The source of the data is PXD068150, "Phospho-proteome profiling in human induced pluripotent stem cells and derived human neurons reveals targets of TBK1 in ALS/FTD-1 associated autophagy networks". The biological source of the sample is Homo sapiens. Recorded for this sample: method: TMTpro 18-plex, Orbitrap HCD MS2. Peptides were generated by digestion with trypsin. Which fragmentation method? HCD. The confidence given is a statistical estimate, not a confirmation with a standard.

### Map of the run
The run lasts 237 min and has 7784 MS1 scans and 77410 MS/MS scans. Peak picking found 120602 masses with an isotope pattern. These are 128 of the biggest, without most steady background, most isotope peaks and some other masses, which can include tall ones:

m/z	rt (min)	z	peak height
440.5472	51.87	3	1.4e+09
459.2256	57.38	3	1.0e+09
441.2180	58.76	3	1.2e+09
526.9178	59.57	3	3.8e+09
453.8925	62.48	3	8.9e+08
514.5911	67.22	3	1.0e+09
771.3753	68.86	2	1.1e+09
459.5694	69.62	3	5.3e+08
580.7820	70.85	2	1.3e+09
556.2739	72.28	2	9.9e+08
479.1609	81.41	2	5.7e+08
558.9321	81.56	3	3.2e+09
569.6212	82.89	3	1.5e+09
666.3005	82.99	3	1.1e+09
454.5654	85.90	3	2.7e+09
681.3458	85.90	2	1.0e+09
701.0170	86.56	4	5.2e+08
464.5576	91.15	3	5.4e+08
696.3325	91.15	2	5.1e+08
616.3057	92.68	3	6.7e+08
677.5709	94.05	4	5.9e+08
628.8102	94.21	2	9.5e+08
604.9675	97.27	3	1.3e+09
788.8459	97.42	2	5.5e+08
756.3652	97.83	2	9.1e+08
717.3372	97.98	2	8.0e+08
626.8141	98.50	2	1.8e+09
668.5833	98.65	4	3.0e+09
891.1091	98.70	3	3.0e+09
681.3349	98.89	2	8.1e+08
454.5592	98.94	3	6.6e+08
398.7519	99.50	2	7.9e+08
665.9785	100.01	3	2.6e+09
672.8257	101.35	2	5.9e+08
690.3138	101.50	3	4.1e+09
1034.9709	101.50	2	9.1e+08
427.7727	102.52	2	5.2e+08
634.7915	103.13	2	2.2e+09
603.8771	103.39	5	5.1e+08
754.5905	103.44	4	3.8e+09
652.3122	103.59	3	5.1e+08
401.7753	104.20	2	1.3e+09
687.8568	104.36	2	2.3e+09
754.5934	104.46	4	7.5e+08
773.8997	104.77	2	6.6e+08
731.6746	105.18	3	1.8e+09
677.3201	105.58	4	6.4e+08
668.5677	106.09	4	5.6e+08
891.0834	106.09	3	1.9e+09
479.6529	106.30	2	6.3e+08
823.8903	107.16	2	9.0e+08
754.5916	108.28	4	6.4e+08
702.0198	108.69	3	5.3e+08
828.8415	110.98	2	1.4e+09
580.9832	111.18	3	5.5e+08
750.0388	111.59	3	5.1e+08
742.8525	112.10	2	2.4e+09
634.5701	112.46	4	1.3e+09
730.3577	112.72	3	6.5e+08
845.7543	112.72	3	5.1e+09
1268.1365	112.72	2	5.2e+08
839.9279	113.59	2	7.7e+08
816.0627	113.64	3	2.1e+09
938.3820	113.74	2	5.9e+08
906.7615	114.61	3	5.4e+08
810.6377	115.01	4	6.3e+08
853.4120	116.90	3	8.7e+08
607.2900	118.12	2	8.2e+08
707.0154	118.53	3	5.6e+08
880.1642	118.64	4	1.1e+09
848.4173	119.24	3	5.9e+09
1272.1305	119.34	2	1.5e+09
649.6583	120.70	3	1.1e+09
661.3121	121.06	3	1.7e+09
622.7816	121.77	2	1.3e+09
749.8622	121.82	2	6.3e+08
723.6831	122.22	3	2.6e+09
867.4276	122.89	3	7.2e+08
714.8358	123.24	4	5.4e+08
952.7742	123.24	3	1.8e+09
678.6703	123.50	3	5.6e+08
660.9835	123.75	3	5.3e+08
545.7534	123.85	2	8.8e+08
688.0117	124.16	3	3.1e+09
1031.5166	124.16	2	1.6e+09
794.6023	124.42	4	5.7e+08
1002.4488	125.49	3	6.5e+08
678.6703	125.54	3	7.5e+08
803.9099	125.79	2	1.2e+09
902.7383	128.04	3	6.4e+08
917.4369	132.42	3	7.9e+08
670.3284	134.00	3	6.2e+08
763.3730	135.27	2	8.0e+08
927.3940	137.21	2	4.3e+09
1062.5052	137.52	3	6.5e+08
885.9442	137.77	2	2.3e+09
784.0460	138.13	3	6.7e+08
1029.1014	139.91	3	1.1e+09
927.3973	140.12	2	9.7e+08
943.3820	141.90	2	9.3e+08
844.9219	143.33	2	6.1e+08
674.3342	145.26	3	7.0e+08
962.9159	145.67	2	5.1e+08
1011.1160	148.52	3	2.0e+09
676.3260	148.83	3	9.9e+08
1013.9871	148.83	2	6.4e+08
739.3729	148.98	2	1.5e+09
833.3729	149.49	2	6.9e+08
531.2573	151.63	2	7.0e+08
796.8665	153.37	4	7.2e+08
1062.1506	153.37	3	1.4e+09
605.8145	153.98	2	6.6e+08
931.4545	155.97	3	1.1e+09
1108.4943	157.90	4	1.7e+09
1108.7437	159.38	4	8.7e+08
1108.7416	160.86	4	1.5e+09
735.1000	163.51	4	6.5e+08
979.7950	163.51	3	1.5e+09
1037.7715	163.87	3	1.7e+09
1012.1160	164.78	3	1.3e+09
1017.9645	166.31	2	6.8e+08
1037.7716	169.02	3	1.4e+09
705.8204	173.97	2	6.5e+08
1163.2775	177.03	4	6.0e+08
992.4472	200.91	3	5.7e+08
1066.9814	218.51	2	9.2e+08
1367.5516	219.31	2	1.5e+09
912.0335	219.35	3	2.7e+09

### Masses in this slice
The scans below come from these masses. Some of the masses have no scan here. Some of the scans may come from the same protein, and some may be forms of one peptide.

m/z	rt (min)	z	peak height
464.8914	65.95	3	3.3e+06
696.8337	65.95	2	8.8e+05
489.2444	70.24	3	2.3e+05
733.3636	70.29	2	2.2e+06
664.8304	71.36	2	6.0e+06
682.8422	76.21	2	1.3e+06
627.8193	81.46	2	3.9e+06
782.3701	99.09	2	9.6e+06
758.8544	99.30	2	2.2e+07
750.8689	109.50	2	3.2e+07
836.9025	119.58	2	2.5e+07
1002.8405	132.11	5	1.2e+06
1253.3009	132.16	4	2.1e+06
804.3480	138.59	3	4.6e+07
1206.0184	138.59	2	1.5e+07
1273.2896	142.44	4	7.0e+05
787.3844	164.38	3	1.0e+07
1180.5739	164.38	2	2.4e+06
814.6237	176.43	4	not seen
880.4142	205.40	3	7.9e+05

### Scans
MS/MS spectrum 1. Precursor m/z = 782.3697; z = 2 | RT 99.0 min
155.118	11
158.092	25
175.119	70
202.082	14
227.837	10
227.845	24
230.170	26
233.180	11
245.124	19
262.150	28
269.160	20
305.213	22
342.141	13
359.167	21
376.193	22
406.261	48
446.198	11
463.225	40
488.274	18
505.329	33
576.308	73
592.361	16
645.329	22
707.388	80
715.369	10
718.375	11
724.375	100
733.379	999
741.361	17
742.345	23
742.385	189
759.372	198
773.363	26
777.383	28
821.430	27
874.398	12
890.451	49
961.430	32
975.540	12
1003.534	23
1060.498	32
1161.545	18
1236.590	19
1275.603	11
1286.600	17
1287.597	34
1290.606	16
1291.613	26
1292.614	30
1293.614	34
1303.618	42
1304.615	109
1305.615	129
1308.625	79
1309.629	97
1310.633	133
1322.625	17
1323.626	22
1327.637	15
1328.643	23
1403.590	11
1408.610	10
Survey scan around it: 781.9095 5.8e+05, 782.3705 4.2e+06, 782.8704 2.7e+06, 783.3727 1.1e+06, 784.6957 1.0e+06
Peaks accounted for: 175.119 y_1 +R; 262.150 y_2 +S; 376.193 y_3 +N; 463.225 y_4 +S; 576.308 y_5 +L; 406.261 b_1 +(+304.21)-T; 505.329 b_2 +V; 592.361 b_3 +S; 707.388 b_4 +D; 821.430 b_5 +N; 158.092 y_1-NH3; 245.124 y_2-NH3; 359.167 y_3-NH3; 446.198 y_4-NH3; 645.329 y_6-H3PO4; 759.372 y_7-H3PO4; 874.398 y_8-H3PO4; 961.430 y_9-H3PO4; 1060.498 y_10-H3PO4; 890.451 b_6-H3PO4; 1003.534 b_7-H3PO4; 733.379 precursor-H3PO4 2+; 773.363 precursor-H2O 2+; 202.082 SN internal; 305.213 cleaved tag
Putative IDs:
#1 (+304.21)-TVSDNS(+79.97)LSNSR, probability 99%

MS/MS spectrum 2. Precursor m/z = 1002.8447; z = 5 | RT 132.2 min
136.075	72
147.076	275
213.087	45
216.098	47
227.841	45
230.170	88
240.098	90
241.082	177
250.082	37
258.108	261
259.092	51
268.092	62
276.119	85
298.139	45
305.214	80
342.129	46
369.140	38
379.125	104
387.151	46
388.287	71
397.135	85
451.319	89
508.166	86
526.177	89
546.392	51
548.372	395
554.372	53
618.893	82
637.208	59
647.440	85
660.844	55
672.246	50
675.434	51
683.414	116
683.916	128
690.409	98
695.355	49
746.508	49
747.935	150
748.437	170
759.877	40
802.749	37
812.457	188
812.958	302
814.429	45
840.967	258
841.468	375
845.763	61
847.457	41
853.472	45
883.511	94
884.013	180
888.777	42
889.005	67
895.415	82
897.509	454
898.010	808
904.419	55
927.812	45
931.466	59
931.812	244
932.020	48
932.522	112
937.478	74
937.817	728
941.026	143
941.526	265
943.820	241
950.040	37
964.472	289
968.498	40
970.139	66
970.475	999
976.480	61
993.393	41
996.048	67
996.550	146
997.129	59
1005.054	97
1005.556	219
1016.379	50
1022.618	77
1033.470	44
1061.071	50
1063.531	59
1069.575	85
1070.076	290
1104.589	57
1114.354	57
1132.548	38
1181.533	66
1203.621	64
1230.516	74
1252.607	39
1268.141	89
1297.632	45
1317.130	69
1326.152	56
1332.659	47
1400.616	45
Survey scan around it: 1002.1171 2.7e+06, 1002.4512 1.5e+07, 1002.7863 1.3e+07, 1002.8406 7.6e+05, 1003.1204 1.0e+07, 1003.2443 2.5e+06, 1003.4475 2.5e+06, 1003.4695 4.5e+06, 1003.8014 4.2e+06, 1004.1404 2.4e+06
Peaks accounted for: 451.319 y_1 +K(+304.21); 814.429 y_4 +SEM(+15.99); 690.409 b_4; 853.472 b_5 +Y; 968.498 b_6 +D; 1297.632 b_9 +SQN; 136.075 imm. Y; 305.214 cleaved tag
Putative IDs:
#1 (+304.21)-QSGLYDSQNPPTVNNC(+57.02)AQDRES(+79.97)PDGSYTEEQSQESEM(+15.99)K(+304.21), probability 25%
#2 (+304.21)-QSGLYDSQNPPTVNNC(+57.02)AQDRESPDGSY(+79.97)TEEQSQESEM(+15.99)K(+304.21), probability 10%
#3 (+304.21)-QSGLYDSQNPPTVNNC(+57.02)AQDRESPDGSYTEEQS(+79.97)QESEM(+15.99)K(+304.21), probability 10%
#4 (+304.21)-QSGLYDSQNPPTVNNC(+57.02)AQDRESPDGS(+79.97)YTEEQSQESEM(+15.99)K(+304.21), probability 5%

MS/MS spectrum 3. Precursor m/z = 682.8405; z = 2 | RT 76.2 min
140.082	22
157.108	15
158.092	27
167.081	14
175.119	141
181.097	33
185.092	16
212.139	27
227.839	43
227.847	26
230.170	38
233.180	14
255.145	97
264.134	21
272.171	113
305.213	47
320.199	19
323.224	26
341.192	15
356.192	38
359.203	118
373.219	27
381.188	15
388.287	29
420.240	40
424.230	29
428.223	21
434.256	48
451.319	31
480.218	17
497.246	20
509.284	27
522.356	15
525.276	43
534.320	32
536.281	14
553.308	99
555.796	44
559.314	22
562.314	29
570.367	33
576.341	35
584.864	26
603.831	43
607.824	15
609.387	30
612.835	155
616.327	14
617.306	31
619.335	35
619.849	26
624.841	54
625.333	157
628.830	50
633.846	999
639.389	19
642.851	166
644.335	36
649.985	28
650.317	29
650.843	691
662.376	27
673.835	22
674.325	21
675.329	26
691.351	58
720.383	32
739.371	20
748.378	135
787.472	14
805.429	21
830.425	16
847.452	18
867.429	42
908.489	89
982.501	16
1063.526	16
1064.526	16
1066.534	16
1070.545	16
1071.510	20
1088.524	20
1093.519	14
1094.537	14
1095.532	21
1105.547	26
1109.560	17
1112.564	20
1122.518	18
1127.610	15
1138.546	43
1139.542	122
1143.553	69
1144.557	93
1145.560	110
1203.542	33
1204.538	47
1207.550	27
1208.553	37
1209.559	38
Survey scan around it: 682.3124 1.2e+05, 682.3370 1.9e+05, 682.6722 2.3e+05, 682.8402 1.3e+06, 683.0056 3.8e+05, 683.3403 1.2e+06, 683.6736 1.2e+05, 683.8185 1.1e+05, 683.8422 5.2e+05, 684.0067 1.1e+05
Peaks accounted for: 175.119 y_1 +R; 272.171 y_2 +P; 373.219 y_3 +T; 617.306 y_5 +PM(+15.99); 434.256 b_1 +(+304.21)-E; 562.314 b_2 +Q; 619.335 b_3 +G; 748.378 b_4 +E; 1093.519 b_7 +PM(+15.99)T; 157.108 y_1-H2O; 158.092 y_1-NH3; 255.145 y_2-NH3; 356.192 y_3-NH3; 553.308 y_5-CH4SO; 739.371 y_7-CH4SO; 867.429 y_8-CH4SO; 534.320 a_2; 720.383 a_4; 650.843 precursor-CH4SO 2+; 673.835 precursor-H2O 2+; 674.325 precursor-NH3 2+; 305.213 cleaved tag
Putative IDs:
#1 (+304.21)-EQGEPM(+15.99)TPR, probability 90%

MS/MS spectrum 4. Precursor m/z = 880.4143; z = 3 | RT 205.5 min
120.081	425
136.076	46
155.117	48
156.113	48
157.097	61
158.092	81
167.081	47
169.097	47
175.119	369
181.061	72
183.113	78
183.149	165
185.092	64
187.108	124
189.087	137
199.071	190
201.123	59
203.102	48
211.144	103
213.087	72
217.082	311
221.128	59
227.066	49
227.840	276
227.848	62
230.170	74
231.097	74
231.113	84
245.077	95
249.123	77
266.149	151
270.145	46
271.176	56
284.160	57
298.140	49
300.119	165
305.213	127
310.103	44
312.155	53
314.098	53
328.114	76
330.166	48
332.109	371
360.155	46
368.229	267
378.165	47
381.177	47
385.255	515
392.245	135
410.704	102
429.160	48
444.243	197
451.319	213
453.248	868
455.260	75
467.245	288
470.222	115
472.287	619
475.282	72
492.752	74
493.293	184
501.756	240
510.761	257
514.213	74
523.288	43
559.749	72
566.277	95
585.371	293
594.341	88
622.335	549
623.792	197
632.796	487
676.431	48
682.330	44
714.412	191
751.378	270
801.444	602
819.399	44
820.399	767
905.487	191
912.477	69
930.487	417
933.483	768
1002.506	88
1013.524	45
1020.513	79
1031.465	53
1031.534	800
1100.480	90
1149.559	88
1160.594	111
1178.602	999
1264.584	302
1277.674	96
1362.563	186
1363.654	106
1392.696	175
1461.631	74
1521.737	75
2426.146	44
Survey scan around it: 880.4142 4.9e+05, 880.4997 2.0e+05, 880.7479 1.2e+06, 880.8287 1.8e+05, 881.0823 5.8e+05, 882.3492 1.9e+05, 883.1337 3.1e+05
Peaks accounted for: 175.119 y_1 +R; 385.255 y_3 +PI; 472.287 y_4 +S; 585.371 y_5 +L; 714.412 y_6 +E; 801.444 y_7 +S; 930.487 y_8 +E; 1031.534 y_9 +T; 1178.602 y_10 +F; 1277.674 y_11 +V; 1392.696 y_12 +D; 1521.737 y_13 +E; 392.245 b_1 +(+304.21)-S; 493.293 b_2 +T; 622.335 b_3 +E; 751.378 b_4 +E; 1031.465 b_6 +S(+79.97)L; 1362.563 b_9 +SED; 1461.631 b_10 +V; 158.092 y_1-NH3; 271.176 y_2-NH3; 368.229 y_3-NH3; 455.260 y_4-NH3; 912.477 y_8-H2O; 1013.524 y_9-H2O; 1160.594 y_10-H2O; 475.282 b_2-H2O; 820.399 b_5-H3PO4; 933.483 b_6-H3PO4; 1020.513 b_7-H3PO4; 1100.480 b_7-H2O; 1149.559 b_8-H3PO4; 1264.584 b_9-H3PO4; 1363.654 b_10-H3PO4; 594.341 a_3; 157.097 SP-CO internal; 167.081 SP-H2O internal; 183.113 LS-H2O internal; 183.149 PI-CO internal; 185.092 SP internal; 189.087 SE-CO internal; 199.071 SE-H2O internal; 201.123 LS internal; 203.102 TE-CO internal; 211.144 PI internal; 213.087 TE-H2O internal; 217.082 SE internal; 221.128 FT-CO internal; 227.066 ED-H2O internal; 231.097 TE internal; 231.113 FT-H2O internal; 245.077 ED internal; 249.123 FT internal; 312.155 LSE-H2O internal; 314.098 SED-H2O internal; 330.166 LSE internal; 332.109 SED internal; 360.155 FTE-H2O internal; 378.165 FTE internal; 120.081 imm. F; 305.213 cleaved tag
Putative IDs:
#1 (+304.21)-STEES(+79.97)LSEDVFTESELSPIR, probability 99%

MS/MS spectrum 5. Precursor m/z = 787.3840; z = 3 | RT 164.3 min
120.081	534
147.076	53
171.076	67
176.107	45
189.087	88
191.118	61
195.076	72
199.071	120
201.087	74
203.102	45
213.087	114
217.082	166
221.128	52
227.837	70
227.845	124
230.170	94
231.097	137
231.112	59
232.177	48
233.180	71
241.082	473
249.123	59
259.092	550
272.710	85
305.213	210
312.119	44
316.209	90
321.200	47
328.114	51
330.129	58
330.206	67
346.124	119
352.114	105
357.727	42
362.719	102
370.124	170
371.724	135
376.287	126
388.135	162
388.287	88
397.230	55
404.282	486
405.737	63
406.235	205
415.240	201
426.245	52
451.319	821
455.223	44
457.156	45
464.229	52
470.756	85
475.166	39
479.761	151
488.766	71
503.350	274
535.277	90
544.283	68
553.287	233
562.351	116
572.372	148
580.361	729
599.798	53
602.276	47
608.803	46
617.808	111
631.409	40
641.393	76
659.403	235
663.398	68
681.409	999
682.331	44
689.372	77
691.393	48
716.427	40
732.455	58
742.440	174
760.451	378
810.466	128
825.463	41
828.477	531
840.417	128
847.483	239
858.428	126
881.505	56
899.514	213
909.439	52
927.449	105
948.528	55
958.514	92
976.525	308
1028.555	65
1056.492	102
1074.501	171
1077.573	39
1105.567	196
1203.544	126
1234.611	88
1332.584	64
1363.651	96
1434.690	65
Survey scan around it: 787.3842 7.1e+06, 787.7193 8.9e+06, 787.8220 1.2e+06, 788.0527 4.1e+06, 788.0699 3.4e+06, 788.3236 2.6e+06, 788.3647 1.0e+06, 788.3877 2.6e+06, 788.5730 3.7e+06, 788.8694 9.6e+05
Peaks accounted for: 451.319 y_1 +K(+304.21); 580.361 y_2 +E; 681.409 y_3 +T; 828.477 y_4 +F; 899.514 y_5 +A; 1028.555 y_6 +E; 404.282 b_1 +(+304.21)-V; 503.350 b_2 +V; 858.428 b_5 +S(+79.97)ST; 1074.501 b_7 +SE; 1203.544 b_8 +E; 1332.584 b_9 +E; 562.351 y_2-H2O; 663.398 y_3-H2O; 810.466 y_4-H2O; 405.737 y_4-H2O 2+; 881.505 y_5-H2O; 572.372 b_3-H3PO4; 659.403 b_4-H3PO4; 760.451 b_5-H3PO4; 840.417 b_5-H2O; 847.483 b_6-H3PO4; 927.449 b_6-H2O; 976.525 b_7-H3PO4; 1056.492 b_7-H2O; 1105.567 b_8-H3PO4; 1234.611 b_9-H3PO4; 1363.651 b_10-H3PO4; 1434.690 b_11-H3PO4; 376.287 a_1; 171.076 ST-H2O internal; 189.087 ST internal; 199.071 SE-H2O internal; 201.087 EA internal; 203.102 TE-CO internal; 213.087 TE-H2O internal; 217.082 SE internal; 221.128 FT-CO internal; 231.097 TE internal; 231.112 FT-H2O internal; 241.082 EE-H2O internal; 249.123 FT internal; 259.092 EE internal; 312.119 EEA-H2O internal; 328.114 SEE-H2O internal; 330.129 EEA internal; 346.124 SEE internal; 370.124 EEE-H2O internal; 388.135 EEE internal; 475.166 SEEE internal; 120.081 imm. F; 305.213 cleaved tag
Putative IDs:
#1 (+304.21)-VVS(+79.97)STSEEEEAFTEK(+304.21), probability 95%

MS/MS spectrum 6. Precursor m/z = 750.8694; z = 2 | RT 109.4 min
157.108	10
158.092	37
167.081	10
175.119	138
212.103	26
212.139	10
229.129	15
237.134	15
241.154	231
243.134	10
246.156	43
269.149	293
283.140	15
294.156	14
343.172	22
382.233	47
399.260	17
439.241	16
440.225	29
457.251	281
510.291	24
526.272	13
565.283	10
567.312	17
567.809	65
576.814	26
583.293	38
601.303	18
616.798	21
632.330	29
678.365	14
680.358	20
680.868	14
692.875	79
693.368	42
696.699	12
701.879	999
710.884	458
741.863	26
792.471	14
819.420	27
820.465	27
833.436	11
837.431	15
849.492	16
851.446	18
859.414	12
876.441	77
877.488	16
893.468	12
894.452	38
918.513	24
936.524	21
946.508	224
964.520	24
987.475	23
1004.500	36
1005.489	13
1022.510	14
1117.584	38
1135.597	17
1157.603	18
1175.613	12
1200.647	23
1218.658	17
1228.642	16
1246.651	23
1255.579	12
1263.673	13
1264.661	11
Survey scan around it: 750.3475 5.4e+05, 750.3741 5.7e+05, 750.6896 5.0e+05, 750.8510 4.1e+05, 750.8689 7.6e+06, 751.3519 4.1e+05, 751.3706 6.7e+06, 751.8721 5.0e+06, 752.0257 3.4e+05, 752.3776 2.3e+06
Peaks accounted for: 175.119 y_1 +R; 246.156 y_2 +A; 457.251 y_4 +NP; 820.465 b_4; 877.488 b_5 +G; 1255.579 b_8 +S(+79.97)NP; 157.108 y_1-H2O; 158.092 y_1-NH3; 229.129 y_2-NH3; 439.241 y_4-H2O; 440.225 y_4-NH3; 526.272 y_5-H3PO4; 583.293 y_6-H3PO4; 946.508 b_6-H3PO4; 1157.603 b_8-H3PO4; 1228.642 b_9-H3PO4; 792.471 a_4; 849.492 a_5; 701.879 precursor-H3PO4 2+; 741.863 precursor-H2O 2+; 212.103 NP internal; 283.140 NPA internal
Putative IDs:
#1 (+304.21)-LDRMGS(+79.97)NPAR, probability 70%
#2 (+304.21)-LDRMGS(+79.97)PNAR, probability 10%

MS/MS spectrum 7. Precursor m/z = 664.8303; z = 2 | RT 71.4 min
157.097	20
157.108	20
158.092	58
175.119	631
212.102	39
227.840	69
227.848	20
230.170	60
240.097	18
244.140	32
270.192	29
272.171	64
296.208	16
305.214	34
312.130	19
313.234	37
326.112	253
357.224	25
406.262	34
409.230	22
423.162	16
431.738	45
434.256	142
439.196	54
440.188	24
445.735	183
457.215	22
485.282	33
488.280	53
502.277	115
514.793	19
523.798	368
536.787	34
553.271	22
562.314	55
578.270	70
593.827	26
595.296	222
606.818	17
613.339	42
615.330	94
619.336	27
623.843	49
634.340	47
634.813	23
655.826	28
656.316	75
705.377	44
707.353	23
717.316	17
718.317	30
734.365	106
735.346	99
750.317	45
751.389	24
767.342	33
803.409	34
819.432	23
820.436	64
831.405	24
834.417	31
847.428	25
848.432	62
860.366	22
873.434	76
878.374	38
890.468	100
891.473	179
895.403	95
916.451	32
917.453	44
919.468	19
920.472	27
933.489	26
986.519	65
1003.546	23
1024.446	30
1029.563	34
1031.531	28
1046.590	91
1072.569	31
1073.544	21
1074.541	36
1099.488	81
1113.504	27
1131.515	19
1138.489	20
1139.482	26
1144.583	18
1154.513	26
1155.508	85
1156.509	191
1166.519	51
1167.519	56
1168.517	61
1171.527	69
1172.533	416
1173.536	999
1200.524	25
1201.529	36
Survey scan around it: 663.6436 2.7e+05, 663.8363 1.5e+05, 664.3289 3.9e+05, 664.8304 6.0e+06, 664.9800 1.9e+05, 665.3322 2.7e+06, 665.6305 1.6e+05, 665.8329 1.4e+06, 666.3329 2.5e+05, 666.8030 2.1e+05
Peaks accounted for: 175.119 y_1 +R; 326.112 y_2 +C(+47.98); 439.196 y_3 +I; 595.296 y_4 +R; 767.342 y_6 +GD; 895.403 y_7 +Q; 434.256 b_1 +(+304.21)-E; 562.314 b_2 +Q; 619.336 b_3 +G; 734.365 b_4 +D; 890.468 b_5 +R; 445.735 b_5 2+; 1003.546 b_6 +I; 502.277 b_6 2+; 157.108 y_1-H2O; 158.092 y_1-NH3; 578.270 y_4-NH3; 750.317 y_6-NH3; 878.374 y_7-NH3; 873.434 b_5-NH3; 986.519 b_6-NH3; 406.262 a_1; 655.826 precursor-H2O 2+; 656.316 precursor-NH3 2+; 457.215 QGDR internal; 305.214 cleaved tag
Putative IDs:
#1 (+304.21)-EQGDRIC(+47.98)R, probability 90%

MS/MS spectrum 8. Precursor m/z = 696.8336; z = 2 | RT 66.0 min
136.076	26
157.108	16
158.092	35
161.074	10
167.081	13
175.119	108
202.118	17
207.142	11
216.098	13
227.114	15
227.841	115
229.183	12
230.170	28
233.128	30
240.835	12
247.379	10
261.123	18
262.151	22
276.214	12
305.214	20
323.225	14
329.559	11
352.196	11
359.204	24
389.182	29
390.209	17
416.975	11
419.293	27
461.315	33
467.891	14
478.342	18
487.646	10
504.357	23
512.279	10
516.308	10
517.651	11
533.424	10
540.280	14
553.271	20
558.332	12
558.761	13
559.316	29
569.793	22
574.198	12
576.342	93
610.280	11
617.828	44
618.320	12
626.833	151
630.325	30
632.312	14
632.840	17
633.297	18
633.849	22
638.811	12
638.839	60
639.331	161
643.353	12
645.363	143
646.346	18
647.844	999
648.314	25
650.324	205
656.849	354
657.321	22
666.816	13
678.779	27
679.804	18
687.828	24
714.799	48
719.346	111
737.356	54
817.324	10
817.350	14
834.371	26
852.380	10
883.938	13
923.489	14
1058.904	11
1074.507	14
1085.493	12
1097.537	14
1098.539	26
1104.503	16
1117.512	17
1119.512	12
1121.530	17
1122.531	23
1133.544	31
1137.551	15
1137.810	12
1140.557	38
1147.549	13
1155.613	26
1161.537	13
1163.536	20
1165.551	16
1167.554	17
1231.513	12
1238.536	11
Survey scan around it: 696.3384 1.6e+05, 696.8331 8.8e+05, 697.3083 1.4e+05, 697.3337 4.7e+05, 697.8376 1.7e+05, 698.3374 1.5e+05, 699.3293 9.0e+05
Peaks accounted for: 175.119 y_1 +R; 262.151 y_2 +S; 390.209 y_3 +Q; 553.271 y_4 +Y; 650.324 y_5 +P; 817.324 y_6 +S(+79.97); 461.315 b_1 +(+304.21)-R; 576.342 b_2 +D; 157.108 y_1-H2O; 158.092 y_1-NH3; 632.312 y_5-H2O; 633.297 y_5-NH3; 719.346 y_6-H3PO4; 834.371 y_7-H3PO4; 558.332 b_2-H2O; 559.316 b_2-NH3; 645.363 b_3-H3PO4; 647.844 precursor-H3PO4 2+; 687.828 precursor-H2O 2+; 216.098 QS internal; 233.128 PY-CO internal; 261.123 PY internal; 389.182 PYQ internal; 136.076 imm. Y; 305.214 cleaved tag
Putative IDs:
#1 (+304.21)-RDS(+79.97)PYQSR, probability 99%

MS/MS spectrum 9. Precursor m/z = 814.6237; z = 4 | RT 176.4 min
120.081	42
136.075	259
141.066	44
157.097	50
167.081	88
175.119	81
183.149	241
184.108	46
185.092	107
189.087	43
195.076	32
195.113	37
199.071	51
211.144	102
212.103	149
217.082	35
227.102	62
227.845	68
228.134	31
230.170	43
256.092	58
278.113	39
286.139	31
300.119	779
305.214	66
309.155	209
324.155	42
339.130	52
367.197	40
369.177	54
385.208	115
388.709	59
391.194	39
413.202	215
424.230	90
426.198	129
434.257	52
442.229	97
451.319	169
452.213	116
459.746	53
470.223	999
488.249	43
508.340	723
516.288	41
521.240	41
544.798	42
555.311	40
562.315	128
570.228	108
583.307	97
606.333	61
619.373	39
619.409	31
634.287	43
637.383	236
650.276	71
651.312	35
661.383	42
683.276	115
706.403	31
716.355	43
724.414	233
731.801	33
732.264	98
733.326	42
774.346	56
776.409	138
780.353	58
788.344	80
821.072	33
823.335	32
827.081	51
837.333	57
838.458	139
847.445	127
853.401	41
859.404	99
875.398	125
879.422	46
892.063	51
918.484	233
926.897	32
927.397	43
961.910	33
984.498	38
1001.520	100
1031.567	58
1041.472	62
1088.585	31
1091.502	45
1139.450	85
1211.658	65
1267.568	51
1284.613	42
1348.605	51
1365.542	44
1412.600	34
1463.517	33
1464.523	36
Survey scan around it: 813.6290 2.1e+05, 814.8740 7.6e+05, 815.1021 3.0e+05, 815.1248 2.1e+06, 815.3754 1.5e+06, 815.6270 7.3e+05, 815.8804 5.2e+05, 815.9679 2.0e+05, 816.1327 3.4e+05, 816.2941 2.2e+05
Peaks accounted for: no ion series assigned
Putative IDs: no reliable match

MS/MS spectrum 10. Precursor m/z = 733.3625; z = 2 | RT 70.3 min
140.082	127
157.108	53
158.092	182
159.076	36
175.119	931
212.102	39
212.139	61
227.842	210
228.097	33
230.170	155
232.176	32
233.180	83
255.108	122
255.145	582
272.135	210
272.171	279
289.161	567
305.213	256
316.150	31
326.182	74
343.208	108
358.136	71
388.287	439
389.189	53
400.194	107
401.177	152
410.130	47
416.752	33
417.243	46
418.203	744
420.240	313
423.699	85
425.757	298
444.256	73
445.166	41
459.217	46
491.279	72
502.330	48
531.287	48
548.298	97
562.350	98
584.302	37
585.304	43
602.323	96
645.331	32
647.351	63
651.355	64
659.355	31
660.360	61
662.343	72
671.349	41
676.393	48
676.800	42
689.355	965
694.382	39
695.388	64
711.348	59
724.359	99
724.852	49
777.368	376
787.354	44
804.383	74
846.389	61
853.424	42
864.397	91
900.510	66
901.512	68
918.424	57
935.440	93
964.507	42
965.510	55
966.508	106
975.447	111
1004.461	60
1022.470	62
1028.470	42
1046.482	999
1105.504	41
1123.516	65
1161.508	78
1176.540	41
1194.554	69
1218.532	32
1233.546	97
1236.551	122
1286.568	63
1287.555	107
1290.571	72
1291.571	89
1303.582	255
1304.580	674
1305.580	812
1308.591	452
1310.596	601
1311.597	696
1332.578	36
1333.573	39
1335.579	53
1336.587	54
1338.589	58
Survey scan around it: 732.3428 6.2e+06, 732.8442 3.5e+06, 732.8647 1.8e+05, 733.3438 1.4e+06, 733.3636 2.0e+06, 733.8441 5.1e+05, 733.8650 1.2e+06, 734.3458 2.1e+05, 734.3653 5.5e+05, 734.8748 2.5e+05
Peaks accounted for: 175.119 y_1 +R; 272.171 y_2 +P; 343.208 y_3 +A; 444.256 y_4 +T; 531.287 y_5 +S; 602.323 y_6 +A; 689.355 y_7 +S; 804.383 y_8 +D; 918.424 y_9 +N; 975.447 y_10 +G; 1046.482 y_11 +A; 420.240 b_1 +(+304.21)-D; 491.279 b_2 +A; 548.298 b_3 +G; 662.343 b_4 +N; 777.368 b_5 +D; 864.397 b_6 +S; 935.440 b_7 +A; 1022.470 b_8 +S; 1123.516 b_9 +T; 1194.554 b_10 +A; 157.108 y_1-H2O; 158.092 y_1-NH3; 255.145 y_2-NH3; 326.182 y_3-NH3; 671.349 y_7-H2O; 787.354 y_8-NH3; 1028.470 y_11-H2O; 846.389 b_6-H2O; 1004.461 b_8-H2O; 1105.504 b_9-H2O; 1176.540 b_10-H2O; 724.359 precursor-H2O 2+; 724.852 precursor-NH3 2+; 358.136 AGND internal; 305.213 cleaved tag
Putative IDs:
#1 (+304.21)-DAGNDSASTAPR, probability 99%

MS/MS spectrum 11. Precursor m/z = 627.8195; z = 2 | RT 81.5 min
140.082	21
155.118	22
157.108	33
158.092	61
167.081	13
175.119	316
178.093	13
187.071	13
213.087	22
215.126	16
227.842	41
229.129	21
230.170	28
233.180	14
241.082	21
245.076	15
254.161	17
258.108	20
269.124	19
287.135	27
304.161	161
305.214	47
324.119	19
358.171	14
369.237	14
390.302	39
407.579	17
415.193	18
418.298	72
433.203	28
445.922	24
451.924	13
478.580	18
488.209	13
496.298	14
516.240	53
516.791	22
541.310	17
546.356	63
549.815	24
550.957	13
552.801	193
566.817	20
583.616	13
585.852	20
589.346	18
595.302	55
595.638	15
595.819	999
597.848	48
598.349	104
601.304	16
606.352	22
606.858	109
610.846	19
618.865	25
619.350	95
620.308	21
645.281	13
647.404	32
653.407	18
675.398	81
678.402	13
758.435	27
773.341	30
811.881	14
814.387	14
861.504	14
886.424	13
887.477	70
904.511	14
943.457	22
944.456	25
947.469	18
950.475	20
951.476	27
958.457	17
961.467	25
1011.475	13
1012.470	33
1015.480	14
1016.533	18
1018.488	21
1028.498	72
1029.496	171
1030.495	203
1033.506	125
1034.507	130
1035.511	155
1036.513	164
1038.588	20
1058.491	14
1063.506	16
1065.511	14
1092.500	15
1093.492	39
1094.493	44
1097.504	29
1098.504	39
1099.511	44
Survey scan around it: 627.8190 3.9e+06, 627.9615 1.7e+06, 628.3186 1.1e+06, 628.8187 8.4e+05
Peaks accounted for: 175.119 y_1 +R; 304.161 y_2 +E; 433.203 y_3 +E; 418.298 b_1 +(+304.21)-I; 546.356 b_2 +Q; 675.398 b_3 +E; 951.476 b_5 +M(+15.99)E; 157.108 y_1-H2O; 158.092 y_1-NH3; 287.135 y_2-NH3; 415.193 y_3-H2O; 516.240 y_4-CH4SO; 645.281 y_5-CH4SO; 773.341 y_6-CH4SO; 758.435 b_4-CH4SO; 887.477 b_5-CH4SO; 390.302 a_1; 647.404 a_3; 595.819 precursor-CH4SO 2+; 305.214 cleaved tag
Putative IDs:
#1 (+304.21)-IQEM(+15.99)EER, probability 99%

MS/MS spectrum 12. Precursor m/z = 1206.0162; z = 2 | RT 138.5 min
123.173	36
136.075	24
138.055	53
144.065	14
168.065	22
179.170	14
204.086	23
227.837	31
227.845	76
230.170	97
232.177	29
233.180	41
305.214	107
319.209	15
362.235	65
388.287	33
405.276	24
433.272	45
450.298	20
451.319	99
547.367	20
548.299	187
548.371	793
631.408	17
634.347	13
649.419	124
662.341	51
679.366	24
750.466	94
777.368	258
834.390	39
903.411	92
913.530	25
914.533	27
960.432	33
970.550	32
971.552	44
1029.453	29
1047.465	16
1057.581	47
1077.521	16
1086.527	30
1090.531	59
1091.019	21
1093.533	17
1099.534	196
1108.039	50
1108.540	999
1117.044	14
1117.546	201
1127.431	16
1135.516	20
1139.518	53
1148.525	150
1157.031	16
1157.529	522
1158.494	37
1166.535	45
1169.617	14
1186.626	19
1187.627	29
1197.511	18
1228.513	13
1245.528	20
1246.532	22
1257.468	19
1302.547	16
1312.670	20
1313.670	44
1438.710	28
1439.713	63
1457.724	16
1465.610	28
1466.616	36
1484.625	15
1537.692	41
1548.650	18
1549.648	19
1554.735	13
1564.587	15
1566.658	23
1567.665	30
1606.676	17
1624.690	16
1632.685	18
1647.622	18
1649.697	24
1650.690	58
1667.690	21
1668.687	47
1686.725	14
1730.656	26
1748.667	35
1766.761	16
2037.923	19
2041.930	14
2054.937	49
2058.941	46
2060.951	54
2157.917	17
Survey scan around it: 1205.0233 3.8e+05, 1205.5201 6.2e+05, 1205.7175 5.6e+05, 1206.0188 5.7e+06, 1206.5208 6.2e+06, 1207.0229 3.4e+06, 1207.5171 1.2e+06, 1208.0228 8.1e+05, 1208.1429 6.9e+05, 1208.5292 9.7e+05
Peaks accounted for: 451.319 y_1 +K(+304.21); 548.371 y_2 +P; 649.419 y_3 +T; 750.466 y_4 +T; 913.530 y_5 +Y; 970.550 y_6 +G; 1057.581 y_7 +S; 1186.626 y_8 +E; 362.235 b_1 +(+304.21)-G; 433.272 b_2 +A; 548.299 b_3 +D; 662.341 b_4 +N; 777.368 b_5 +D; 834.390 b_6 +G; 631.408 y_3-H2O; 1312.670 y_10-H3PO4; 903.411 b_7-H3PO4; 960.432 b_8-H3PO4; 1127.431 b_9-H3PO4; 405.276 a_2; 634.347 a_4; 1157.031 precursor-H3PO4 2+; 1197.511 precursor-NH3 2+; 136.075 imm. Y; 305.214 cleaved tag; 914.533 y_5 13C
Putative IDs:
#1 (+304.21)-GADNDGS(+79.97)GS(+79.97)ESGYTTPK(+304.21), probability 98%

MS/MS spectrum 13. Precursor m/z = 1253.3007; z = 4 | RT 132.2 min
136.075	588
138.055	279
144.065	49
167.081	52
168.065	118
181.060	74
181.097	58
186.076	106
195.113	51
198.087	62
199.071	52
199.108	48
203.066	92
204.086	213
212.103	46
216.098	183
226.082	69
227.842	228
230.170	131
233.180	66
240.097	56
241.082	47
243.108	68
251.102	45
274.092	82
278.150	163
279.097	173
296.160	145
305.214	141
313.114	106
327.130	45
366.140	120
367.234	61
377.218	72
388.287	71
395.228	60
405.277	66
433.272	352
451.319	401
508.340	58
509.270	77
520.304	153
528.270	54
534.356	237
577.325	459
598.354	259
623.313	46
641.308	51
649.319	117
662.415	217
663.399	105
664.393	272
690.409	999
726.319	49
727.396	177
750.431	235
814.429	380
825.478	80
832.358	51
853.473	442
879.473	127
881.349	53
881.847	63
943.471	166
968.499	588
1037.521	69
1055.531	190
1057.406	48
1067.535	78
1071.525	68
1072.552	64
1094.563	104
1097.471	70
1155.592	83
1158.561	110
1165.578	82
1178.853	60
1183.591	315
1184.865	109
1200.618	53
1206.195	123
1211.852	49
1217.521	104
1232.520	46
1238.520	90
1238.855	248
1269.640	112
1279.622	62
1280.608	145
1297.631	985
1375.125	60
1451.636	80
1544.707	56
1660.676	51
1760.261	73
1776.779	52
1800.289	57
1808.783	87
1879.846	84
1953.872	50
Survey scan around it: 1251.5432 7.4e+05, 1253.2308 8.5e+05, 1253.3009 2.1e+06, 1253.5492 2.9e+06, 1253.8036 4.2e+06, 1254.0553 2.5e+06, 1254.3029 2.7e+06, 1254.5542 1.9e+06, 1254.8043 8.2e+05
Peaks accounted for: 451.319 y_1 +K(+304.21); 598.354 y_2 +M(+15.99); 727.396 y_3 +E; 814.429 y_4 +S; 943.471 y_5 +E; 1071.525 y_6 +Q; 1158.561 y_7 +S; 1544.707 y_10 +EEQ; 1238.520 y_29 3+; 433.272 b_1 +(+304.21)-Q; 520.304 b_2 +S; 577.325 b_3 +G; 690.409 b_4 +L; 853.473 b_5 +Y; 968.499 b_6 +D; 1055.531 b_7 +S; 1183.591 b_8 +Q; 1297.631 b_9 +N; 534.356 y_2-CH4SO; 663.399 y_3-CH4SO; 750.431 y_4-CH4SO; 879.473 y_5-CH4SO; 1094.563 y_7-CH4SO; 1037.521 b_7-H2O; 1165.578 b_8-H2O; 1279.622 b_9-H2O; 1280.608 b_9-NH3; 405.277 a_1; 662.415 a_4; 825.478 a_5; 1155.592 a_8; 1269.640 a_9; 181.097 PT-H2O internal; 195.113 PP internal; 198.087 SQ-H2O internal; 199.108 PT internal; 203.066 DS internal; 212.103 NP internal; 216.098 SQ internal; 243.108 QN internal; 251.102 SY internal; 278.150 PPT-H2O internal; 279.097 YD internal; 296.160 PPT internal; 395.228 PPTV internal; 509.270 PPTVN internal; 623.313 PPTVNN internal; 136.075 imm. Y; 305.214 cleaved tag; 1238.855 y_29 3+ 13C
Putative IDs:
#1 (+304.21)-QSGLYDSQNPPTVNNC(+57.02)AQDRES(+79.97)PDGSYTEEQSQESEM(+15.99)K(+304.21), probability 65%
#2 (+304.21)-QSGLYDSQNPPTVNNC(+57.02)AQDRESPDGS(+79.97)YTEEQSQESEM(+15.99)K(+304.21), probability 15%
#3 (+304.21)-QSGLYDSQNPPT(+79.97)VNNC(+57.02)AQDRESPDGSYTEEQSQESEM(+15.99)K(+304.21), probability 10%
#4 (+304.21)-QSGLYDSQNPPTVNNC(+57.02)AQDRESPDGSYT(+79.97)EEQSQESEM(+15.99)K(+304.21), probability 5%

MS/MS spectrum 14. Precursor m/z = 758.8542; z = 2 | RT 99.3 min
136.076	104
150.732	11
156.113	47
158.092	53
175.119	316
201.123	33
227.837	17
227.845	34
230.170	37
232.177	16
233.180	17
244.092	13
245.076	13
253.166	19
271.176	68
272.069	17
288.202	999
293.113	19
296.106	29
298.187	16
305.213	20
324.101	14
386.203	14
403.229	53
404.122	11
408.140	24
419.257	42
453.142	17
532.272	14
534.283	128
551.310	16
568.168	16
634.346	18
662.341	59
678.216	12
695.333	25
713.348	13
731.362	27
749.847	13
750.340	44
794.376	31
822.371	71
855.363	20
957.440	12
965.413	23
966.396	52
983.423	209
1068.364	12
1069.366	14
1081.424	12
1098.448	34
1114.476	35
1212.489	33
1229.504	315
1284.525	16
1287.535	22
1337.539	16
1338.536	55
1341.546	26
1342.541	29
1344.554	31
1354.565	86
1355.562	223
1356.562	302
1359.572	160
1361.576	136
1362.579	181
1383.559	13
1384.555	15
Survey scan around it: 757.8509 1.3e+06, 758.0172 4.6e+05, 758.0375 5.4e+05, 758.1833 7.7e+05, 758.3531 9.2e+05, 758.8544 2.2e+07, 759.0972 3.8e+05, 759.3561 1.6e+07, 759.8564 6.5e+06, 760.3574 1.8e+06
Peaks accounted for: 175.119 y_1 +R; 288.202 y_2 +I; 403.229 y_3 +D; 532.272 y_4 +E; 695.333 y_5 +Y; 855.363 y_6 +C(+57.02); 983.423 y_7 +Q; 1098.448 y_8 +D; 419.257 b_1 +(+304.21)-N; 534.283 b_2 +D; 662.341 b_3 +Q; 822.371 b_4 +C(+57.02); 1114.476 b_6 +YE; 1229.504 b_7 +D; 158.092 y_1-NH3; 271.176 y_2-NH3; 386.203 y_3-NH3; 965.413 y_7-H2O; 966.396 y_7-NH3; 1081.424 y_8-NH3; 634.346 a_3; 794.376 a_4; 749.847 precursor-H2O 2+; 750.340 precursor-NH3 2+; 244.092 DQ internal; 245.076 ED internal; 293.113 YE internal; 296.106 C(+57.02)Y-CO internal; 324.101 C(+57.02)Y internal; 404.122 DQC(+57.02) internal; 408.140 YED internal; 453.142 C(+57.02)YE internal; 568.168 C(+57.02)YED internal; 136.076 imm. Y; 305.213 cleaved tag
Putative IDs:
#1 (+304.21)-NDQC(+57.02)YEDIR, probability 99%

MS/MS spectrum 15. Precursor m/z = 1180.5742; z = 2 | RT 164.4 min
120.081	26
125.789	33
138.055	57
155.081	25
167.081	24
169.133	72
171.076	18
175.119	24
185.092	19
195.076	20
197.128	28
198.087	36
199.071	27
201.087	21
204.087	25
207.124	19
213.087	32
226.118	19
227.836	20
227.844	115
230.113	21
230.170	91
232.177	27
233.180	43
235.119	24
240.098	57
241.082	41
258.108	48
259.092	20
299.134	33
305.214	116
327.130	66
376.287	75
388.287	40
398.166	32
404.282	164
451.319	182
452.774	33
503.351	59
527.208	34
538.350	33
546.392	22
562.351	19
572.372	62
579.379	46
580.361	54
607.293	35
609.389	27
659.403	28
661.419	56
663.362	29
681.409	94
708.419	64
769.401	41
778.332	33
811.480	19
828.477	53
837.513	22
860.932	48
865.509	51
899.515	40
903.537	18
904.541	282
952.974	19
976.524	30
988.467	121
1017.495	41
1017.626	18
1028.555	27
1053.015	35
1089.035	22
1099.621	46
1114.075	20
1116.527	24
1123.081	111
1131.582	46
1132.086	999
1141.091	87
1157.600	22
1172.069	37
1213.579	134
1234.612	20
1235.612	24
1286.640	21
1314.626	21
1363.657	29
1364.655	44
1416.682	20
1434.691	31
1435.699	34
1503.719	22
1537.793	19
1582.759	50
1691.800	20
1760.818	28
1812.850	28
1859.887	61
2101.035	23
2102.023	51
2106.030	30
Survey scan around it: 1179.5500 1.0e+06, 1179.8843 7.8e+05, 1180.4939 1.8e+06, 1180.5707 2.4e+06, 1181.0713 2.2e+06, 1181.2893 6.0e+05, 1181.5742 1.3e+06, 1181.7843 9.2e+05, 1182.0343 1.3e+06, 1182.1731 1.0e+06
Same neutral mass as scan 5, in a different charge state and at about the same time. The peaks in common include scan 5's b_1, b_2, y_1, y_2, y_3, y_4, y_5 and y_6.
Peaks accounted for: 451.319 y_1 +K(+304.21); 580.361 y_2 +E; 681.409 y_3 +T; 828.477 y_4 +F; 899.515 y_5 +A; 1028.555 y_6 +E; 1157.600 y_7 +E; 1286.640 y_8 +E; 404.282 b_1 +(+304.21)-V; 503.351 b_2 +V; 562.351 y_2-H2O; 572.372 b_3-H3PO4; 659.403 b_4-H3PO4; 976.524 b_7-H3PO4; 1234.612 b_9-H3PO4; 1363.657 b_10-H3PO4; 1434.691 b_11-H3PO4; 376.287 a_1; 1131.582 precursor-H3PO4 2+; 120.081 imm. F; 305.214 cleaved tag; 1235.612 b_9-H3PO4 13C; 1364.655 b_10-H3PO4 13C; 1435.699 b_11-H3PO4 13C
Putative IDs:
#1 (+304.21)-VVS(+79.97)STSEEEEAFTEK(+304.21), probability 75%
#2 (+304.21)-VVSS(+79.97)TSEEEEAFTEK(+304.21), probability 15%
#3 (+304.21)-VVSSTS(+79.97)EEEEAFTEK(+304.21), probability 5%

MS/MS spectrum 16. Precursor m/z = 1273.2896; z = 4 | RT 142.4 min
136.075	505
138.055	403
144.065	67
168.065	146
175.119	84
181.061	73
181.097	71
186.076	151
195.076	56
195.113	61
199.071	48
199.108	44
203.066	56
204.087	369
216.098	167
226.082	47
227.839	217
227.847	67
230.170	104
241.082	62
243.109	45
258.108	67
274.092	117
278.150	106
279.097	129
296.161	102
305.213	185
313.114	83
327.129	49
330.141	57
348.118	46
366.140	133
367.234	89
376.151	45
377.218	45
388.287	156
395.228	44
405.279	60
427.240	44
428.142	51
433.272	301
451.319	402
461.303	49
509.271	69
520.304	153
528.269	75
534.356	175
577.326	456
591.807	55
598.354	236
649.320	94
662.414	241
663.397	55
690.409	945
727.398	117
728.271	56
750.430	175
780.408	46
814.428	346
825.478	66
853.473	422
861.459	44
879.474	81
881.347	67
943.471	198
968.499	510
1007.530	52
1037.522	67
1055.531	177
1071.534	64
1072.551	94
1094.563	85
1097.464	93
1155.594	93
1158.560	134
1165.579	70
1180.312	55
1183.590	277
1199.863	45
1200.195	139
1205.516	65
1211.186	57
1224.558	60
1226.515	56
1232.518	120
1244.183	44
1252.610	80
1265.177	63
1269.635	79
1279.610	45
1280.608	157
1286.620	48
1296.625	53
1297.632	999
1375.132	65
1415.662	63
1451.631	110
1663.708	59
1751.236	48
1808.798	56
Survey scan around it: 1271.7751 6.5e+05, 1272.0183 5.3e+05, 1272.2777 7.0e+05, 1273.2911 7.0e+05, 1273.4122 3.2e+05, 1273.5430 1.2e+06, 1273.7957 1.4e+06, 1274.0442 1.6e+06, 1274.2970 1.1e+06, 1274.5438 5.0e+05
Peaks accounted for: 451.319 y_1 +K(+304.21); 598.354 y_2 +M(+15.99); 727.398 y_3 +E; 814.428 y_4 +S; 943.471 y_5 +E; 1071.534 y_6 +Q; 1158.560 y_7 +S; 1286.620 y_8 +Q; 1415.662 y_9 +E; 1265.177 y_29 3+; 433.272 b_1 +(+304.21)-Q; 520.304 b_2 +S; 577.326 b_3 +G; 690.409 b_4 +L; 853.473 b_5 +Y; 968.499 b_6 +D; 1055.531 b_7 +S; 1183.590 b_8 +Q; 1297.632 b_9 +N; 534.356 y_2-CH4SO; 663.397 y_3-CH4SO; 750.430 y_4-CH4SO; 879.474 y_5-CH4SO; 1007.530 y_6-CH4SO; 1094.563 y_7-CH4SO; 1037.522 b_7-H2O; 1165.579 b_8-H2O; 1279.610 b_9-H2O; 1280.608 b_9-NH3; 405.279 a_1; 662.414 a_4; 825.478 a_5; 1155.594 a_8; 1269.635 a_9; 181.097 PT-H2O internal; 195.113 PP internal; 199.108 PT internal; 203.066 DS internal; 216.098 SQ internal; 243.109 QN internal; 258.108 EQ internal; 278.150 PPT-H2O internal; 279.097 YD internal; 296.161 PPT internal; 330.141 SQN internal; 395.228 PPTV internal; 509.271 PPTVN internal; 136.075 imm. Y; 305.213 cleaved tag
Putative IDs:
#1 (+304.21)-QSGLYDSQNPPTVNNC(+57.02)AQDRES(+79.97)PDGS(+79.97)YTEEQSQESEM(+15.99)K(+304.21), probability 40%
#2 (+304.21)-QSGLYDSQNPPT(+79.97)VNNC(+57.02)AQDRES(+79.97)PDGSYTEEQSQESEM(+15.99)K(+304.21), probability 20%
#3 (+304.21)-QSGLYDSQNPPTVNNC(+57.02)AQDRES(+79.97)PDGSYT(+79.97)EEQSQESEM(+15.99)K(+304.21), probability 15%
#4 (+304.21)-QSGLYDSQNPPTVNNC(+57.02)AQDRES(+79.97)PDGSY(+79.97)TEEQSQESEM(+15.99)K(+304.21), probability 10%

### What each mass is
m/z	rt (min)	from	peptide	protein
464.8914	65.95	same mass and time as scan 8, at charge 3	(+304.21)-RDS(+79.97)PYQSR	SRSF9
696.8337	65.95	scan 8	(+304.21)-RDS(+79.97)PYQSR	SRSF9
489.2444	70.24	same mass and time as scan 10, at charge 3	(+304.21)-DAGNDSASTAPR	OXR1
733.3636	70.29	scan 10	(+304.21)-DAGNDSASTAPR	OXR1
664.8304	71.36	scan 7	(+304.21)-EQGDRIC(+47.98)R	CORO1B
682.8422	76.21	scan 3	(+304.21)-EQGEPM(+15.99)TPR	DHX38
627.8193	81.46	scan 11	(+304.21)-IQEM(+15.99)EER	FNBP1
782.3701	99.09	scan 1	(+304.21)-TVSDNS(+79.97)LSNSR	FNBP1
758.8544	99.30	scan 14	(+304.21)-NDQC(+57.02)YEDIR	CORO1B
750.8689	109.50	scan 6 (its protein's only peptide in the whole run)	(+304.21)-LDRMGS(+79.97)NPAR (uncertain)	GFM1, if the peptide is right (rests on one peptide)
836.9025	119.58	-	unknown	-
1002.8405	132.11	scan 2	(+304.21)-QSGLYDSQNPPTVNNC(+57.02)AQDRES(+79.97)PDGSYTEEQSQESEM(+15.99)K(+304.21) (only a guess)	FNBP1, if the peptide is right
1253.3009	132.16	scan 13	(+304.21)-QSGLYDSQNPPTVNNC(+57.02)AQDRES(+79.97)PDGSYTEEQSQESEM(+15.99)K(+304.21) (site uncertain)	FNBP1
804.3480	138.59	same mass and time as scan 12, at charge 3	(+304.21)-GADNDGS(+79.97)GS(+79.97)ESGYTTPK(+304.21)	NUFIP2
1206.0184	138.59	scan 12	(+304.21)-GADNDGS(+79.97)GS(+79.97)ESGYTTPK(+304.21)	NUFIP2
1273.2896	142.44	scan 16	(+304.21)-QSGLYDSQNPPTVNNC(+57.02)AQDRES(+79.97)PDGS(+79.97)YTEEQSQESEM(+15.99)K(+304.21) (site uncertain)	FNBP1
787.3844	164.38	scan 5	(+304.21)-VVS(+79.97)STSEEEEAFTEK(+304.21)	OXR1
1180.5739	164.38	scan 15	(+304.21)-VVS(+79.97)STSEEEEAFTEK(+304.21) (site uncertain)	OXR1
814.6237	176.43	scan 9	unknown	-
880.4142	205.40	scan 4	(+304.21)-STEES(+79.97)LSEDVFTESELSPIR	OXR1

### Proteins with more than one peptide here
- Scans 1, 11, 13 and 16: 3 peptides of Formin-binding protein 1 (FNBP1, Q96RU3). These scans cover residues 216-222, 294-304 and 496-533 of its 617 residues. Scan 2 may belong here too.
- Scans 4, 5, 10 and 15: 3 peptides of Oxidation resistance protein 1 (OXR1, Q8N573). These scans cover residues 199-213 and 318-349 of its 874 residues.
- Scans 7 and 14: 2 peptides of Coronin-1B (CORO1B, Q9BR76). These scans cover residues 22-30 and 469-476 of its 489 residues.